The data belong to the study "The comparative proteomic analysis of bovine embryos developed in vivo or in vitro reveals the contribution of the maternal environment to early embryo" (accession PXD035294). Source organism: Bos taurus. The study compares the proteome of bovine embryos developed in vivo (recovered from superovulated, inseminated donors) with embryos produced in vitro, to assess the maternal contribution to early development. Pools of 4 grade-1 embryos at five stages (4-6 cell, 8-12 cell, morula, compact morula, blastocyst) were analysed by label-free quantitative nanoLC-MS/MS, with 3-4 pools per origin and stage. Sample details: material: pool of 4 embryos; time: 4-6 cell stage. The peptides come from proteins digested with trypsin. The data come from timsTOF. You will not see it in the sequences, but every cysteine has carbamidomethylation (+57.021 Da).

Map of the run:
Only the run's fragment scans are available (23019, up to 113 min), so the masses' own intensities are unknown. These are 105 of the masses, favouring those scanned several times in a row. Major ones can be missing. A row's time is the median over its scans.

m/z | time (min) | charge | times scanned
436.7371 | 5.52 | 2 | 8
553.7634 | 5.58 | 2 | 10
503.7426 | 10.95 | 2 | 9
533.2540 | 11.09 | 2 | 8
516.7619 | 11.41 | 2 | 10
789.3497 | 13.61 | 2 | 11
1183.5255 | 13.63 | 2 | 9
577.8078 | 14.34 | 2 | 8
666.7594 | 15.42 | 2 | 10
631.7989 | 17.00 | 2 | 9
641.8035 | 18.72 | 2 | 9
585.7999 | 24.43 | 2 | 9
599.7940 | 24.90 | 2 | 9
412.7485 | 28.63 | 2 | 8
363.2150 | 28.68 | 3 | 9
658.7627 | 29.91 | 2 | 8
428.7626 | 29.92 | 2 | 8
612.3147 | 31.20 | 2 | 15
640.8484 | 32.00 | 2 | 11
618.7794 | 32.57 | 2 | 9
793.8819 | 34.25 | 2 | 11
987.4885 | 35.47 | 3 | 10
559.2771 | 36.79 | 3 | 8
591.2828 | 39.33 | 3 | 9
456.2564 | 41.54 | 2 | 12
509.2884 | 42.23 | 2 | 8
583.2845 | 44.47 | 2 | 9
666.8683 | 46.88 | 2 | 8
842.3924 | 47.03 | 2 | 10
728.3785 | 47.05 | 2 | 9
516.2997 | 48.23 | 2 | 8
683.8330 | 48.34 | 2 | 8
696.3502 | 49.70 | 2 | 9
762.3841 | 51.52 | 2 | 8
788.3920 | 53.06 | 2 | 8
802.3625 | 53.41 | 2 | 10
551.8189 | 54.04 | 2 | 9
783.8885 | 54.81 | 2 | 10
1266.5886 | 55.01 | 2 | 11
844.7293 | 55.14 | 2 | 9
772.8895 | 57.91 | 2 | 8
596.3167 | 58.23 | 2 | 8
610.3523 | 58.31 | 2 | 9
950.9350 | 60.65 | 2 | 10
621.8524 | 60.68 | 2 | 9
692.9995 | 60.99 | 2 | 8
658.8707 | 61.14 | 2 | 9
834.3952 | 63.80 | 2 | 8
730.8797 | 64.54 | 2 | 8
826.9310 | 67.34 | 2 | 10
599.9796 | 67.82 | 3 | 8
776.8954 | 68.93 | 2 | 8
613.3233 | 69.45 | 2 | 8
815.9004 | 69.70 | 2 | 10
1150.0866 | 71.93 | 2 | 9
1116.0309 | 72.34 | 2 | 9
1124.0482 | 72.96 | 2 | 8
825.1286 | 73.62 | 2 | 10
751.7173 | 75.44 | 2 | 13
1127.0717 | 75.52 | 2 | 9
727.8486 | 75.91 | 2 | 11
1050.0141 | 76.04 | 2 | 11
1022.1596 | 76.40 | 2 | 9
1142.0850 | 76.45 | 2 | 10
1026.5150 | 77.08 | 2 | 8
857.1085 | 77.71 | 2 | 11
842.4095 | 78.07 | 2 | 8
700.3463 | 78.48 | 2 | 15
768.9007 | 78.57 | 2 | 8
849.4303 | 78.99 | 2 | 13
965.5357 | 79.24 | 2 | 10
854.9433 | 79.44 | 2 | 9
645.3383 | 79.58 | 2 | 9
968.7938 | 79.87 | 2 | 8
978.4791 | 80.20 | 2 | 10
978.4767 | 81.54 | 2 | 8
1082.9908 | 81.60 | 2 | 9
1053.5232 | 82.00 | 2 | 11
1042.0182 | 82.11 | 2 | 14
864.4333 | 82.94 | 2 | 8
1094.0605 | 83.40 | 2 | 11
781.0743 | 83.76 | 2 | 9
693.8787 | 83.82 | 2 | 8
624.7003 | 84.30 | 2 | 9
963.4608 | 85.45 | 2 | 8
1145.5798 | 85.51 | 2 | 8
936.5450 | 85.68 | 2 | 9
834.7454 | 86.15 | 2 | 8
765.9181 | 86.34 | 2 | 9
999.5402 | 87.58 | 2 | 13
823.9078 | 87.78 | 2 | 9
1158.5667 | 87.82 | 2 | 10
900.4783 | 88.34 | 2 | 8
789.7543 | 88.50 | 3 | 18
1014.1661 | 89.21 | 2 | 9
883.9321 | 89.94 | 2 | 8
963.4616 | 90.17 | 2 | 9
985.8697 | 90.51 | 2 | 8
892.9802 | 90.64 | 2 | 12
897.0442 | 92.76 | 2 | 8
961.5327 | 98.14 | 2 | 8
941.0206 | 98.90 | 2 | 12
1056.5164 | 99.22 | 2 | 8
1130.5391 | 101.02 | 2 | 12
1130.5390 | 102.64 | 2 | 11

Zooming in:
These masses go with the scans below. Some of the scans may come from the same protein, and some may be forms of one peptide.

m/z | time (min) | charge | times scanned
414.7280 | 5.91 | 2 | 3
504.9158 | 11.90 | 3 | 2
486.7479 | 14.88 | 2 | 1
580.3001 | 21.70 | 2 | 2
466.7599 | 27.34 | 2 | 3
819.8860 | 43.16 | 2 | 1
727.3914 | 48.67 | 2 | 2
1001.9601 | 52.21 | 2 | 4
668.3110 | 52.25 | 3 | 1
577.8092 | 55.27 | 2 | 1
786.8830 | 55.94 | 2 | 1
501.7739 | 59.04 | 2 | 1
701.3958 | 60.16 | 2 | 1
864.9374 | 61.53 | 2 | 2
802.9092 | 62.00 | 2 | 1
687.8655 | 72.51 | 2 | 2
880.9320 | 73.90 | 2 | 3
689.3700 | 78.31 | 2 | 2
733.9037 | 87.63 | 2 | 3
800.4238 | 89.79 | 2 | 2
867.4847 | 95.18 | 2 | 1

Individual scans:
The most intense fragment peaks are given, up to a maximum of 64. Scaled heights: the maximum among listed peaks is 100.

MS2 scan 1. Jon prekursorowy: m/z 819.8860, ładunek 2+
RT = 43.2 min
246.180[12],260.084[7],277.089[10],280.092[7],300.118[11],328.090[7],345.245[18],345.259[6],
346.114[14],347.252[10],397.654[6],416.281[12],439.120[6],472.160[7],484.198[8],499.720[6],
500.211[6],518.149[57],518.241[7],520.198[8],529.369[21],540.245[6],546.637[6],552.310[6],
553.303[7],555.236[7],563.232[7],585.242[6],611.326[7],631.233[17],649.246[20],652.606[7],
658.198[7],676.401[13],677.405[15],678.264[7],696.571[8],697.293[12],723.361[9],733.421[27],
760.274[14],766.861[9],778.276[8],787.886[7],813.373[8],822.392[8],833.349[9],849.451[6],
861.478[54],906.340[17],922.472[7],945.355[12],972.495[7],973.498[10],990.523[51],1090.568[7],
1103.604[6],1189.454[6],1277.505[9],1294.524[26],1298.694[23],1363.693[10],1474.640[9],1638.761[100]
Match: EM(ox)SGDLEQGM(ox)LAVVK
How sure: 0.99
Source protein: Annexin A11 (ANXA11, P27214)
Explained peaks: 246.18 y2; 260.08 int SGD; 277.09 b2; 300.12 b3-CH4SO; 345.25 y3; 416.28 y4; 518.15 b5-H2O; 529.37 y5; 552.31 y10 2+; 631.23 b6-H2O; 649.25 b6; 676.40 y6; 733.42 y7; 760.27 b7-H2O; 778.28 b7; 787.89 p-CH4SO 2+; 861.48 y8; 906.34 b8; 945.36 b9-H2O; 972.50 y9-H2O; 973.50 y9-NH3; 990.52 y9; 1103.60 y10; 1277.51 b12-NH3; 1294.52 b12; 1298.69 y13-CH4SO; 1474.64 b14-H2O; 1638.76 p

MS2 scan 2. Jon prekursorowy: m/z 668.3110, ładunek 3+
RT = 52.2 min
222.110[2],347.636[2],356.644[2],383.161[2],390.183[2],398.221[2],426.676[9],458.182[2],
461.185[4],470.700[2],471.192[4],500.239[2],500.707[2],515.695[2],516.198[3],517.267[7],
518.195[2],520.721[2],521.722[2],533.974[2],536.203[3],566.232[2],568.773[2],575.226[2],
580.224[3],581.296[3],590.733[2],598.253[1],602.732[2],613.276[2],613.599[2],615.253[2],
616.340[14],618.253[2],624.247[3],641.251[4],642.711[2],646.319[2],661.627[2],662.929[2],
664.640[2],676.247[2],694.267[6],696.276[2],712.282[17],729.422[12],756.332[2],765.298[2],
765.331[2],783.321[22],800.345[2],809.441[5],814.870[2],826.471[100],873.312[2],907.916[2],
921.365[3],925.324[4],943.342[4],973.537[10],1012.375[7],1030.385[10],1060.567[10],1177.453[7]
Match: EHASESAACSFPLVQVDR
How sure: 0.99
Source protein: NACHT, LRR and PYD domains-containing protein 5 (NLRP5, Q647I9)
Explained peaks: 347.64 b7-H2O 2+; 356.64 b7 2+; 383.16 b8-H2O 2+; 500.24 y4-NH3; 515.70 b10 2+; 517.27 y4; 536.20 b5-H2O; 580.22 b11-H2O 2+; 616.34 y5; 641.25 b6; 646.32 y11 2+; 694.27 b7-H2O; 712.28 b7; 729.42 y6; 765.30 b8-H2O; 783.32 b8; 809.44 y7-NH3; 826.47 y7; 925.32 b9-H2O; 943.34 b9; 973.54 y8; 1012.38 b10-H2O; 1030.39 b10; 1060.57 y9; 1177.45 b11

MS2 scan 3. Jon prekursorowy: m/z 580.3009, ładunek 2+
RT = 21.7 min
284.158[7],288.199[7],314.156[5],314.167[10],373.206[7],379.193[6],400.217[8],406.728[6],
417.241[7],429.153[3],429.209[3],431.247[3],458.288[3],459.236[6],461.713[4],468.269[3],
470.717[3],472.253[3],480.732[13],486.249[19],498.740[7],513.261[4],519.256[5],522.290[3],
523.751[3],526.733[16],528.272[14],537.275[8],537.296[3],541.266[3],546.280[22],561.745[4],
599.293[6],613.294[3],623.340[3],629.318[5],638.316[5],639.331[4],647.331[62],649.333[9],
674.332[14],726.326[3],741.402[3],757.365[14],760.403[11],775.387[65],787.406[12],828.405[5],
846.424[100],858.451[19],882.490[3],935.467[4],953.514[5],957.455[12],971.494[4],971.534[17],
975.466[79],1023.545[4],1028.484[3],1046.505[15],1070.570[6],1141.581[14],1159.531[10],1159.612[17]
Match: LAEAQTEELR
How sure: 0.99
Source protein: Diablo IAP-binding mitochondrial protein (DIABLO, A0AAA9T9X9)
Explained peaks: 288.20 y2; 314.17 b3; 379.19 y6-H2O 2+; 400.22 y3-NH3; 417.24 y3; 513.26 b5; 523.75 y9 2+; 528.27 y4-H2O; 546.28 y4; 629.32 y5-H2O; 647.33 y5; 726.33 b7-NH3; 757.37 y6-H2O; 775.39 y6; 828.41 y7-H2O; 846.42 y7; 957.46 y8-H2O; 975.47 y8; 1028.48 y9-H2O; 1046.51 y9

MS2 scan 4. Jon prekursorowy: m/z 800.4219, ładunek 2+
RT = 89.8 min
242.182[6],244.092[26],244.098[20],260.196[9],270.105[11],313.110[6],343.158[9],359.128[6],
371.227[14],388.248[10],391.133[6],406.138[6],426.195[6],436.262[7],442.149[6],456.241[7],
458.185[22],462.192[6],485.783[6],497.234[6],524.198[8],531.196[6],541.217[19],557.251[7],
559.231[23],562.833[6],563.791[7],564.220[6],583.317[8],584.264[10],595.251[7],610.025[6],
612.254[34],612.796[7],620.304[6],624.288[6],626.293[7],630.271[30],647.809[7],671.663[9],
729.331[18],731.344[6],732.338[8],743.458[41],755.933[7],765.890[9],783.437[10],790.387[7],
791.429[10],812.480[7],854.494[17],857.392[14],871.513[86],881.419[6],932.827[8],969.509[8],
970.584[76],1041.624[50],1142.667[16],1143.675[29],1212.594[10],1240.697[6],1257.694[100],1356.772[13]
Match: DQVDTAVQELLQLK
How sure: 0.90
Source protein: Bifunctional glutamate/proline--tRNA ligase (EPRS1, A0AAA9TMZ2)
Explained peaks: 242.18 y2-H2O; 244.09 b2; 260.20 y2; 343.16 b3; 371.23 y3-NH3; 388.25 y3; 436.26 y7 2+; 458.19 b4; 541.22 b5-H2O; 559.23 b5; 562.83 y10-H2O 2+; 612.25 b6-H2O; 630.27 b6; 729.33 b7; 743.46 y6; 791.43 p-H2O 2+; 854.49 y7-NH3; 857.39 b8; 871.51 y7; 970.58 y8; 1041.62 y9; 1142.67 y10; 1212.59 b11; 1257.69 y11; 1356.77 y12

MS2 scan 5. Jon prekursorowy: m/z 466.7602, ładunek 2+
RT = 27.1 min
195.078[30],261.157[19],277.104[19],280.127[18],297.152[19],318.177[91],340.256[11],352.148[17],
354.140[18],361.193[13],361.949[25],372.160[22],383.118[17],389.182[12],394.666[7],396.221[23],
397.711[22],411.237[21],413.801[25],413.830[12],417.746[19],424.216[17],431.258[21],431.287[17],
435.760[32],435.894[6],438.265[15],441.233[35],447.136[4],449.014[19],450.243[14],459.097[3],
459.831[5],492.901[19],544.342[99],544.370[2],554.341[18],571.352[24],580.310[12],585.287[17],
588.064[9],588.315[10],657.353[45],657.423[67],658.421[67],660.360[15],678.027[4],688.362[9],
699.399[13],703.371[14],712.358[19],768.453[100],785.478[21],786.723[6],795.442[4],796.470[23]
Match: M(ox)QLLLGGGK
How sure: 0.99
Source protein: NACHT, LRR and PYD domains-containing protein 5 (NLRP5, Q647I9)
Explained peaks: 261.16 y3; 318.18 y4; 340.26 int LLL; 361.19 a3; 372.16 b3-NH3; 389.18 b3; 431.26 y5; 438.27 b4-CH4SO; 544.34 y6; 657.42 y7; 712.36 b7-NH3; 768.45 y8-NH3; 785.48 y8

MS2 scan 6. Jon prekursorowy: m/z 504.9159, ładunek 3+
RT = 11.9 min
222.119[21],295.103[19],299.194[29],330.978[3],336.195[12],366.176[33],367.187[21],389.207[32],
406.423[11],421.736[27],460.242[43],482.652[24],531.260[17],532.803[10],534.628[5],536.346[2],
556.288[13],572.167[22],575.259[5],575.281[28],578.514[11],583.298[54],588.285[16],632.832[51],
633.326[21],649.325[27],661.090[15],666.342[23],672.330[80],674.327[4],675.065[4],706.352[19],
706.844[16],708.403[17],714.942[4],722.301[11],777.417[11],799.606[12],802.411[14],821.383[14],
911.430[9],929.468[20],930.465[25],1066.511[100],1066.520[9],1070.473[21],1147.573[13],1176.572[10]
Match: TM(ox)VVHEKPDDLGR
How sure: 0.99
Source protein: Superoxide dismutase [Cu-Zn] (SOD1, P00442)
Explained peaks: 222.12 y4-NH3 2+; 366.18 int VHE; 460.24 y4; 575.28 y5; 583.30 y10 2+; 632.83 y11 2+; 649.33 b6-CH4SO; 672.33 y6; 706.35 y12 2+; 777.42 b7-CH4SO; 929.47 y8; 1066.52 y9; 1147.57 y10-H2O

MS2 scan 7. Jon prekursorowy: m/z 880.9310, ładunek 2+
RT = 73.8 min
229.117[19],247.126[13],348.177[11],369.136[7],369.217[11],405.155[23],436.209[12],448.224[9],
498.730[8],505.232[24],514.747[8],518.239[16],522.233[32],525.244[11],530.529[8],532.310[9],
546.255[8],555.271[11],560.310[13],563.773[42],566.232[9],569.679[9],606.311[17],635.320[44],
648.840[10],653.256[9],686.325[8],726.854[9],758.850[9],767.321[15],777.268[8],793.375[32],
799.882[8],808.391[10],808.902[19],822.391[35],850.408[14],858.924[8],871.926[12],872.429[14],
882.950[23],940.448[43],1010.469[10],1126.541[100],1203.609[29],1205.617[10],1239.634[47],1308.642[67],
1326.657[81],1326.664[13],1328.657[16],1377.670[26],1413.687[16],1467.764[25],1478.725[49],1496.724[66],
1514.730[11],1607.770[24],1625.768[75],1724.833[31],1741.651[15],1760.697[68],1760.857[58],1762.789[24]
Match: LNEHGIEFSVISSTEV
How sure: 0.99
Source protein: Saccharopine dehydrogenase-like oxidoreductase (SCCPDH, Q3T067)
Explained peaks: 229.12 y2-H2O; 247.13 y2; 348.18 y3; 405.16 int SSTE; 505.23 b9-H2O 2+; 522.23 y5; 555.27 b10-NH3 2+; 563.77 b10 2+; 635.32 y6; 793.38 b7; 822.39 b15 2+; 871.93 p-H2O 2+; 872.43 p-NH3 2+; 940.45 b8; 1010.47 b9-NH3; 1126.54 b10; 1239.63 b11; 1308.64 b12-H2O; 1326.66 b12; 1413.69 b13; 1496.72 b14-H2O; 1514.73 b14; 1625.77 b15-H2O; 1760.86 p

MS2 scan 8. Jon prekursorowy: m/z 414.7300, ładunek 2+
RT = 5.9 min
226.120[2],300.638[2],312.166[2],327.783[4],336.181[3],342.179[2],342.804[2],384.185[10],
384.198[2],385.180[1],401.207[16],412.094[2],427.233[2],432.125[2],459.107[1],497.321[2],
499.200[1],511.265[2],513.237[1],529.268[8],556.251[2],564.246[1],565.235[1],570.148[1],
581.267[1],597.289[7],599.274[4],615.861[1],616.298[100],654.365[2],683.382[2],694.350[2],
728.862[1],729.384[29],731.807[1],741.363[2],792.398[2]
Match: VLSQPER
How sure: 0.99
Source protein: NACHT, LRR and PYD domains-containing protein 5 (NLRP5, Q647I9)
Explained peaks: 226.12 int QP; 384.19 y3-NH3; 401.21 y3; 511.27 y4-H2O; 529.27 y4; 599.27 y5-NH3; 616.30 y5; 729.38 y6

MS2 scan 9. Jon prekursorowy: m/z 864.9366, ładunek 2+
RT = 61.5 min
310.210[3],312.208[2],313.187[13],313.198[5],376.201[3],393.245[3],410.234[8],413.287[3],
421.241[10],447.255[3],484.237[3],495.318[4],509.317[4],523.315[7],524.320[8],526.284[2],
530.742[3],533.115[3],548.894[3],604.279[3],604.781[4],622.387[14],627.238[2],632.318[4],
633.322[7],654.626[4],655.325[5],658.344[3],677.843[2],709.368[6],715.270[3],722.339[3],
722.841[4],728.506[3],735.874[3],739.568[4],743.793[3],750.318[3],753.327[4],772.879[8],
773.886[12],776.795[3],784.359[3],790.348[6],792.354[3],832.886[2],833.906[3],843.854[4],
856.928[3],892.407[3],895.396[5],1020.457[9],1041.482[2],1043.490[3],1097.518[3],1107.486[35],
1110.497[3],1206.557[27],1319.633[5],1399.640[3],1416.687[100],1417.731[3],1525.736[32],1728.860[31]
Match: ALQPIVSEEEWAQTK
How sure: 0.99
Source protein: Carnitine O-acetyltransferase (CRAT, Q08DN5)
Explained peaks: 310.21 int PIV; 313.19 b3; 410.23 b4; 447.26 y4; 523.32 b5; 526.28 int PIVSE; 622.39 b6; 633.32 y5; 655.33 int PIVSEE; 772.88 y13 2+; 1020.46 y8; 1107.49 y9; 1206.56 y10; 1319.63 y11; 1399.64 y12-NH3; 1416.69 y12; 1728.86 p

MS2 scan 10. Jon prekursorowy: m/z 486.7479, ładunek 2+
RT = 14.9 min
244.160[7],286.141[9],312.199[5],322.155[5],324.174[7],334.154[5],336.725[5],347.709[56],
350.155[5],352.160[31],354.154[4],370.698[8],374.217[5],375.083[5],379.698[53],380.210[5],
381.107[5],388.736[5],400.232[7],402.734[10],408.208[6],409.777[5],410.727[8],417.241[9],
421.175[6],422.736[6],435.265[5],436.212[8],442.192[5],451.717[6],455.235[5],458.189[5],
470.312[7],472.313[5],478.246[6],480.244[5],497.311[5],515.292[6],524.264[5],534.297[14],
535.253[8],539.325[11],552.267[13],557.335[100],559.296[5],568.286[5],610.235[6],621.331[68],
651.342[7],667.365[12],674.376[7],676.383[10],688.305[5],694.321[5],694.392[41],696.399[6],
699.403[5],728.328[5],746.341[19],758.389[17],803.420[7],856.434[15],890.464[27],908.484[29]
Match: DVHSLVM(ox)R
How sure: 0.99
Source protein: SPRY domain-containing protein 7 (SPRYD7, Q2T9X3)
Explained peaks: 322.16 y2; 334.15 b3-H2O; 352.16 b3; 370.70 y6-H2O 2+; 379.70 y6 2+; 421.18 b4-H2O; 478.25 p-NH3 2+; 534.30 y4; 552.27 b5; 557.34 y5-CH4SO; 621.33 y5; 651.34 b6; 694.39 y6-CH4SO; 758.39 y6

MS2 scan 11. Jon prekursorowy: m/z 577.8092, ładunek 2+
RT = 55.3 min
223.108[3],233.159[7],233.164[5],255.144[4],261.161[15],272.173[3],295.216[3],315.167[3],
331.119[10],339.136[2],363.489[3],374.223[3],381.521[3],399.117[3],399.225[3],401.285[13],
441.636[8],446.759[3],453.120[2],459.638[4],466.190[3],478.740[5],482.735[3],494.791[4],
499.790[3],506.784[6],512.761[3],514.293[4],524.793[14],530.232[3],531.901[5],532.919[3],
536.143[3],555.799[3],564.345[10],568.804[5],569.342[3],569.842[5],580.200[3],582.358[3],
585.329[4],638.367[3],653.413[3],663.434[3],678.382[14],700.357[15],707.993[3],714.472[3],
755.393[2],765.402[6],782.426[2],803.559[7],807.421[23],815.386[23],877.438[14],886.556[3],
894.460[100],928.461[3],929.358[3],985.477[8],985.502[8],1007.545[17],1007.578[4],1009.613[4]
Match: FISENYLIR
How sure: 0.99
Source protein: Dedicator of cytokinesis 5 (DOCK5, A0A3Q1MC59)
Explained peaks: 233.16 a2; 261.16 b2; 331.12 int SEN; 401.29 y3; 564.35 y4; 568.80 p-H2O 2+; 678.38 y5; 807.42 y6; 877.44 y7-NH3; 894.46 y7; 1007.55 y8

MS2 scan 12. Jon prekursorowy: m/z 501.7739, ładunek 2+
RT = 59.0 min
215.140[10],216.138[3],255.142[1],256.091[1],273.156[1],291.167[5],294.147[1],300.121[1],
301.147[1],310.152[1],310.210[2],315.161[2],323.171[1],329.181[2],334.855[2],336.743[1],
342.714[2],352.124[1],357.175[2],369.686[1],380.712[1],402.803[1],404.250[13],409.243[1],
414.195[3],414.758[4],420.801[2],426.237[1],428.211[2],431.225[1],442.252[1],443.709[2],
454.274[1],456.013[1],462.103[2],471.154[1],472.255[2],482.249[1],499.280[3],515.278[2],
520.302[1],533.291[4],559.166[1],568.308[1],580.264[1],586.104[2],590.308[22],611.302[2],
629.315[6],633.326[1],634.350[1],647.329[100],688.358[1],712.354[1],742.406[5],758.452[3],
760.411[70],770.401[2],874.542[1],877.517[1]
Match: KNLGGNPFR
How sure: 0.85
Alternative assignments: other (0.15)
Source protein: NEDD4 binding protein 2 (N4BP2, E1BIJ5)
Explained peaks: 380.71 y7 2+; 515.28 y4-H2O; 533.29 y4; 590.31 y5; 647.33 y6; 760.41 y7

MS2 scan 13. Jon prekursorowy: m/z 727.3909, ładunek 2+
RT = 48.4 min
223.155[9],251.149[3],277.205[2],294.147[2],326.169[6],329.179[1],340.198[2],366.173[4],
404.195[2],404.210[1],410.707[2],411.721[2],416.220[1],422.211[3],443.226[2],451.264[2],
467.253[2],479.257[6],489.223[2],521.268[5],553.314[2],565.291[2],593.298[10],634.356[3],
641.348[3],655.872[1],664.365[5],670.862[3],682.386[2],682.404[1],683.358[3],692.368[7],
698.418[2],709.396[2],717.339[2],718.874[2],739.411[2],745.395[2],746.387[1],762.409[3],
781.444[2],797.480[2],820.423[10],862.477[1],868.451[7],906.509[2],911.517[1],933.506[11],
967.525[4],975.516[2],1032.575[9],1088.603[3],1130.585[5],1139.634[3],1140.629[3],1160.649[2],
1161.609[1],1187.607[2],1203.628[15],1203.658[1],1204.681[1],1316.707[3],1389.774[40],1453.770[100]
Match: HIDLNVQLVQM(ox)K
How sure: 0.99
Source protein: NACHT, LRR and PYD domains-containing protein 5 (NLRP5, Q647I9)
Explained peaks: 223.16 a2; 251.15 b2; 294.15 y2; 366.17 b3; 404.20 y3-H2O; 422.21 y3; 451.26 a4; 467.25 b8 2+; 479.26 b4; 521.27 y4; 593.30 b5; 634.36 y5; 692.37 b6; 718.87 p-NH3 2+; 745.40 y6-NH3; 762.41 y6; 797.48 y7-CH4SO; 820.42 b7; 911.52 y8-CH4SO; 933.51 b8; 975.52 y8; 1032.58 b9; 1088.60 y9; 1139.63 y10-CH4SO; 1140.63 y10-CH4SO 13C; 1160.65 b10; 1203.63 y10; 1316.71 y11; 1453.77 p
Likely co-fragmented peptide: DPIYVEVSIHQR [z=2] - 326.17 b3; 553.31 y4; 717.34 b6; 739.41 y6; 868.45 y7; 967.53 y8; 1130.59 y9

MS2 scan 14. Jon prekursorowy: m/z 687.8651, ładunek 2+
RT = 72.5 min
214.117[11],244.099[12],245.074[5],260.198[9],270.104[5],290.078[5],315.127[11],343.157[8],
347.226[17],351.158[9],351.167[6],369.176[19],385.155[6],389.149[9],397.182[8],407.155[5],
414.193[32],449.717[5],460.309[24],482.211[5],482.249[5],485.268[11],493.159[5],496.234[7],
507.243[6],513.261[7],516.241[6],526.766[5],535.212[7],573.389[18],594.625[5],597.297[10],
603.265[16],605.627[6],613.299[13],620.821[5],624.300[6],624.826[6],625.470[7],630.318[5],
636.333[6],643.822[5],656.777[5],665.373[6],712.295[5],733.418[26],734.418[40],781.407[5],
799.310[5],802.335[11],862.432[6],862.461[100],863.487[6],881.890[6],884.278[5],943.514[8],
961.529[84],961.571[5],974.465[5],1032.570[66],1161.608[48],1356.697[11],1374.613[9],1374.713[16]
Match: VNEAVECLLSLK
How sure: 0.99
Source protein: Bifunctional glutamate/proline--tRNA ligase (EPRS1, A0AAA9TMZ2)
Explained peaks: 214.12 b2; 260.20 y2; 290.08 int EC; 315.13 int NEA; 343.16 b3; 347.23 y3; 414.19 b4; 460.31 y4; 485.27 a5; 496.23 b5-NH3; 513.26 b5; 516.24 int ECLL; 573.39 y5; 624.30 b6-H2O; 733.42 y6; 802.34 b7; 862.46 y7; 943.51 y8-H2O; 961.53 y8; 1032.57 y9; 1161.61 y10; 1374.71 p

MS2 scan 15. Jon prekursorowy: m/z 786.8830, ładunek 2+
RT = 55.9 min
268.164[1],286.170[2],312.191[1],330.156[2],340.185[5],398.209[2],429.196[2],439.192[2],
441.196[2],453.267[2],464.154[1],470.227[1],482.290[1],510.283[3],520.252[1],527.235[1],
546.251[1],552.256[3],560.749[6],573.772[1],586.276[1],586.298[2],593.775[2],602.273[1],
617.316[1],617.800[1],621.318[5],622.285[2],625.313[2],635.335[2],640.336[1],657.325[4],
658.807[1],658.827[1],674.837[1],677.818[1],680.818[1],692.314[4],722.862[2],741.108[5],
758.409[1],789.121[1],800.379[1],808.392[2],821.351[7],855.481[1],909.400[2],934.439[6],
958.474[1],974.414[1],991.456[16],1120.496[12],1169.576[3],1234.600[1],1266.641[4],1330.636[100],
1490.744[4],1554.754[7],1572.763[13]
Match: EIPIEGLEFM(ox)GHGK
How sure: 0.99
Source protein: TP53 regulated inhibitor of apoptosis 1 (TRIAP1, Q0P5E1)
Explained peaks: 312.19 a3; 340.19 b3; 398.21 y4; 429.20 int EGLE; 453.27 b4; 560.75 y10 2+; 621.32 b6-H2O; 692.31 y6; 821.35 y7; 934.44 y8; 991.46 y9; 1120.50 y10; 1266.64 y12-CH4SO; 1330.64 y12; 1572.76 p

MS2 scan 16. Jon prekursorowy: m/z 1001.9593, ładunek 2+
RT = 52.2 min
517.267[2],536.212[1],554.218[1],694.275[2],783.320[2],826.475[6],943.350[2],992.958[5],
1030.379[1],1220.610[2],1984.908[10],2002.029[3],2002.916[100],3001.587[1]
Same neutral mass as scan 2, at another charge and at about the same time. Shared peaks include scan 2's b8, b9, b10, y4 and y7.
Match: EHASESAACSFPLVQVDR
How sure: 0.90
Source protein: NACHT, LRR and PYD domains-containing protein 5 (NLRP5, Q647I9)
Explained peaks: 517.27 y4; 536.21 b5-H2O; 554.22 b5; 694.28 b7-H2O; 783.32 b8; 826.48 y7; 943.35 b9; 992.96 p-H2O 2+; 1030.38 b10; 1220.61 y10; 2002.92 p

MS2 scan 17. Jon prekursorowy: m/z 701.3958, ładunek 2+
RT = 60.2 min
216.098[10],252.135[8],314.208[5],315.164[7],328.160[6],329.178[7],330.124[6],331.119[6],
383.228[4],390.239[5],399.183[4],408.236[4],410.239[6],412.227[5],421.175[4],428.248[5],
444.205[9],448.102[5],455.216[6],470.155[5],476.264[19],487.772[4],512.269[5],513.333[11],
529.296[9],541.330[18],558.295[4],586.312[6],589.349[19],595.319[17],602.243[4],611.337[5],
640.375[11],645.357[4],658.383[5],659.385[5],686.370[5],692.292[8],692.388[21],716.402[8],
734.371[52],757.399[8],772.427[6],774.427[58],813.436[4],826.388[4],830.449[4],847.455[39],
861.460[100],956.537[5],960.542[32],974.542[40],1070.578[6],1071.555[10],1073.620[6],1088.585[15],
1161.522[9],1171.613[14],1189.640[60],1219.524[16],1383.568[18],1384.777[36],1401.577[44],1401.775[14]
Match: LVTNLSGQLSELK
How sure: 0.99
Source protein: a variant or close relative of Inositol 1,4,5-trisphosphate-gated calcium channel ITPR1 (ITPR1, Q9TU34)
Explained peaks: 314.21 b3; 315.16 int VTN; 329.18 int TNL; 410.24 b4-H2O; 428.25 b4; 476.26 y4; 487.77 y9 2+; 513.33 a5; 541.33 b5; 586.31 y11-H2O 2+; 589.35 y5; 595.32 y11 2+; 611.34 b6-NH3; 692.39 p-H2O 2+; 757.40 y7-NH3; 774.43 y7; 813.44 b8; 861.46 y8; 956.54 y9-H2O; 974.54 y9; 1070.58 y10-H2O; 1071.56 y10-NH3; 1088.59 y10; 1171.61 y11-H2O; 1189.64 y11; 1401.78 p

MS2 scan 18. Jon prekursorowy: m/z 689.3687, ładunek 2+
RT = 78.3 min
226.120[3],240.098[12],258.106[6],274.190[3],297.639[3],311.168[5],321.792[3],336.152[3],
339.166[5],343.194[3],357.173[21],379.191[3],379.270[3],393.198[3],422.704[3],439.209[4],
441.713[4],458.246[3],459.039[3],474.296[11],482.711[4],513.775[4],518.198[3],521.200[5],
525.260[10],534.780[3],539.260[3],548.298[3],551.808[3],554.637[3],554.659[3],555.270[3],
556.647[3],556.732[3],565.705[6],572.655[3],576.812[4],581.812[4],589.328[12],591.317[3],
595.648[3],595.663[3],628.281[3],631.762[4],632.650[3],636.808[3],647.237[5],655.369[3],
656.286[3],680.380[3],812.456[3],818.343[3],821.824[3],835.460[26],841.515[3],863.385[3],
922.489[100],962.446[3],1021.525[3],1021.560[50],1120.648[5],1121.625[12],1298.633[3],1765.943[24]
Match: EQVVSFVDSLVR
How sure: 0.99
Source protein: Origin recognition complex subunit 3 (ORC3, Q32PJ3)
Explained peaks: 240.10 b2-H2O; 258.11 b2; 274.19 y2; 339.17 b3-H2O; 357.17 b3; 439.21 b4-NH3; 474.30 y4; 525.26 b5-H2O; 551.81 y10-H2O 2+; 589.33 y5; 835.46 y7; 922.49 y8; 1021.56 y9

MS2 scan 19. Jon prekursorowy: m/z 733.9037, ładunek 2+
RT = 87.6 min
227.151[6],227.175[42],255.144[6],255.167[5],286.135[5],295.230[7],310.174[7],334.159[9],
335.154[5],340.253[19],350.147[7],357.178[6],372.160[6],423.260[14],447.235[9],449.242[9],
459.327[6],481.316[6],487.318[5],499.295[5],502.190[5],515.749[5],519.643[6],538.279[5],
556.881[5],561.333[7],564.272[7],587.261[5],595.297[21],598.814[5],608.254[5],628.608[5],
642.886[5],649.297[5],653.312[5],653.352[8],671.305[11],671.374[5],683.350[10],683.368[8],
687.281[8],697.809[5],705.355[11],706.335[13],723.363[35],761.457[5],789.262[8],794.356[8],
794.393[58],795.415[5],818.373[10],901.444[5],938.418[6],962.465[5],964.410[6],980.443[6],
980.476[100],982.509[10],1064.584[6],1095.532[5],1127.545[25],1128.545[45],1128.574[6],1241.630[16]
Match: LLLFWAQGDLYK
How sure: 0.99
Source protein: NACHT, LRR and PYD domains-containing protein 5 (NLRP5, Q647I9)
Explained peaks: 227.18 b2; 286.14 int GDL; 310.17 y2; 340.25 b3; 423.26 y3; 447.24 int LFW; 459.33 a4; 487.32 b4; 538.28 y4; 564.27 y9 2+; 595.30 y5; 705.36 y6-H2O; 706.34 y6-NH3; 723.36 y6; 794.39 y7; 962.47 y8-H2O; 980.48 y8; 1127.55 y9

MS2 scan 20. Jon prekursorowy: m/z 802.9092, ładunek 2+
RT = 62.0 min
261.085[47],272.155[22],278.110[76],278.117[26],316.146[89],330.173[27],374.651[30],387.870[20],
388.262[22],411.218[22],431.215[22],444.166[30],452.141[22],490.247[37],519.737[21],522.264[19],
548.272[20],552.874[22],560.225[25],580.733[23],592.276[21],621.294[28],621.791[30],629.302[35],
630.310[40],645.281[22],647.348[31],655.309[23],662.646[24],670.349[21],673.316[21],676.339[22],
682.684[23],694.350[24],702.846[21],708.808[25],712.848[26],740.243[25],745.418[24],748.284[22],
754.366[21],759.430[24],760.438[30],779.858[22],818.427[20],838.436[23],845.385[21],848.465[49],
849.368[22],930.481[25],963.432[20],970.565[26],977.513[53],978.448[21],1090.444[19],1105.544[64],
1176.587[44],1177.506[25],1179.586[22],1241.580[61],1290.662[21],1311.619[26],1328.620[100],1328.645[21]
Match: SEVLAEESIVCLQK
How sure: 0.99
Source protein: Protein regulator of cytokinesis 1 (PRC1, A0AAA9TTC5)
Explained peaks: 316.15 b3; 388.26 y3; 411.22 b4-H2O; 548.27 y4; 629.30 b6; 647.35 y5; 760.44 y6; 845.39 b8; 1105.54 y9; 1176.59 y10

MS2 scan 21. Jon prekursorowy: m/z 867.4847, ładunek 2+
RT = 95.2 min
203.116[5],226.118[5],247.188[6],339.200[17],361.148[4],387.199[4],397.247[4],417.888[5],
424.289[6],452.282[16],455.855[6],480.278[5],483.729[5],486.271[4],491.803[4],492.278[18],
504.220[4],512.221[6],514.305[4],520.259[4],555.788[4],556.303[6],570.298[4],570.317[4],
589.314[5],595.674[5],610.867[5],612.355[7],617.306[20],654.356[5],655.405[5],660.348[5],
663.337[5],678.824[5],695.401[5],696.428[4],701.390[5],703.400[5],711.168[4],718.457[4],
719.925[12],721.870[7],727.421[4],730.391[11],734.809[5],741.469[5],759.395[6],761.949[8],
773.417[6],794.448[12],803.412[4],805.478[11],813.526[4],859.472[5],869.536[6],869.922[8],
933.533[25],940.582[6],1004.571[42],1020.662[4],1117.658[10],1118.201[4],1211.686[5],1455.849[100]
Match: FMPAGLIAGASLLM(ox)VVK
How sure: 0.99
Source protein: Transmembrane protein 14C (TMEM14C, Q3ZCI1)
Explained peaks: 226.12 int PAG; 339.20 int PAGL; 452.28 int PAGLI; 492.28 y4; 504.22 b5; 589.31 a6; 617.31 b6; 718.46 y6; 719.93 y15-NH3 2+; 730.39 b7; 805.48 y7; 869.54 y9-CH4SO; 933.53 y9; 1004.57 y10; 1117.66 y11; 1455.85 y15

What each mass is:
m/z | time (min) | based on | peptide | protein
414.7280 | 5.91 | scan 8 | VLSQPER | NLRP5
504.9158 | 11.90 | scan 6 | TM(ox)VVHEKPDDLGR | SOD1
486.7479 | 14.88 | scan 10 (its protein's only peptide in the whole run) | DVHSLVM(ox)R | SPRYD7 (rests on one peptide)
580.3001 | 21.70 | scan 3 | LAEAQTEELR | DIABLO
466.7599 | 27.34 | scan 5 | M(ox)QLLLGGGK | NLRP5
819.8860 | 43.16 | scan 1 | EM(ox)SGDLEQGM(ox)LAVVK | ANXA11
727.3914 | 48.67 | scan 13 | HIDLNVQLVQM(ox)K | NLRP5
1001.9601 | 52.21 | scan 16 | EHASESAACSFPLVQVDR | NLRP5
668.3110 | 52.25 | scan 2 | EHASESAACSFPLVQVDR | NLRP5
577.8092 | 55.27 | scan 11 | FISENYLIR | DOCK5
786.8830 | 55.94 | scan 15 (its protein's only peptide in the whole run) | EIPIEGLEFM(ox)GHGK | TRIAP1 (rests on one peptide)
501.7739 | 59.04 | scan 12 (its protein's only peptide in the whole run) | KNLGGNPFR | N4BP2 (rests on one peptide)
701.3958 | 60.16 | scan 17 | LVTNLSGQLSELK | a variant or close relative of ITPR1
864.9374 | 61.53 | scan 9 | ALQPIVSEEEWAQTK | CRAT
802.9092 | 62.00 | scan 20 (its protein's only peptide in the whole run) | SEVLAEESIVCLQK | PRC1 (rests on one peptide)
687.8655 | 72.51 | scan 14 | VNEAVECLLSLK | EPRS1
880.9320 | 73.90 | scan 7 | LNEHGIEFSVISSTEV | SCCPDH
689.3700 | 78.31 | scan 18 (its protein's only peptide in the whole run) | EQVVSFVDSLVR | ORC3 (rests on one peptide)
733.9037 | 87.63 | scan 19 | LLLFWAQGDLYK | NLRP5
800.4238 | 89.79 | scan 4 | DQVDTAVQELLQLK | EPRS1
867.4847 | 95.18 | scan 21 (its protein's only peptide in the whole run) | FMPAGLIAGASLLM(ox)VVK | TMEM14C (rests on one peptide)

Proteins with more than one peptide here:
- Scans 2, 5, 8, 13, 16 and 19: 5 peptides of NACHT, LRR and PYD domains-containing protein 5 (NLRP5, Q647I9). These scans cover residues 35-52, 199-210, 250-256, 339-347 and 524-535 of its 1098 residues.
- Scans 4 and 14: 2 peptides of Bifunctional glutamate/proline--tRNA ligase (EPRS1, A0AAA9TMZ2). These scans cover residues 856-867 and 932-945 of its 1518 residues.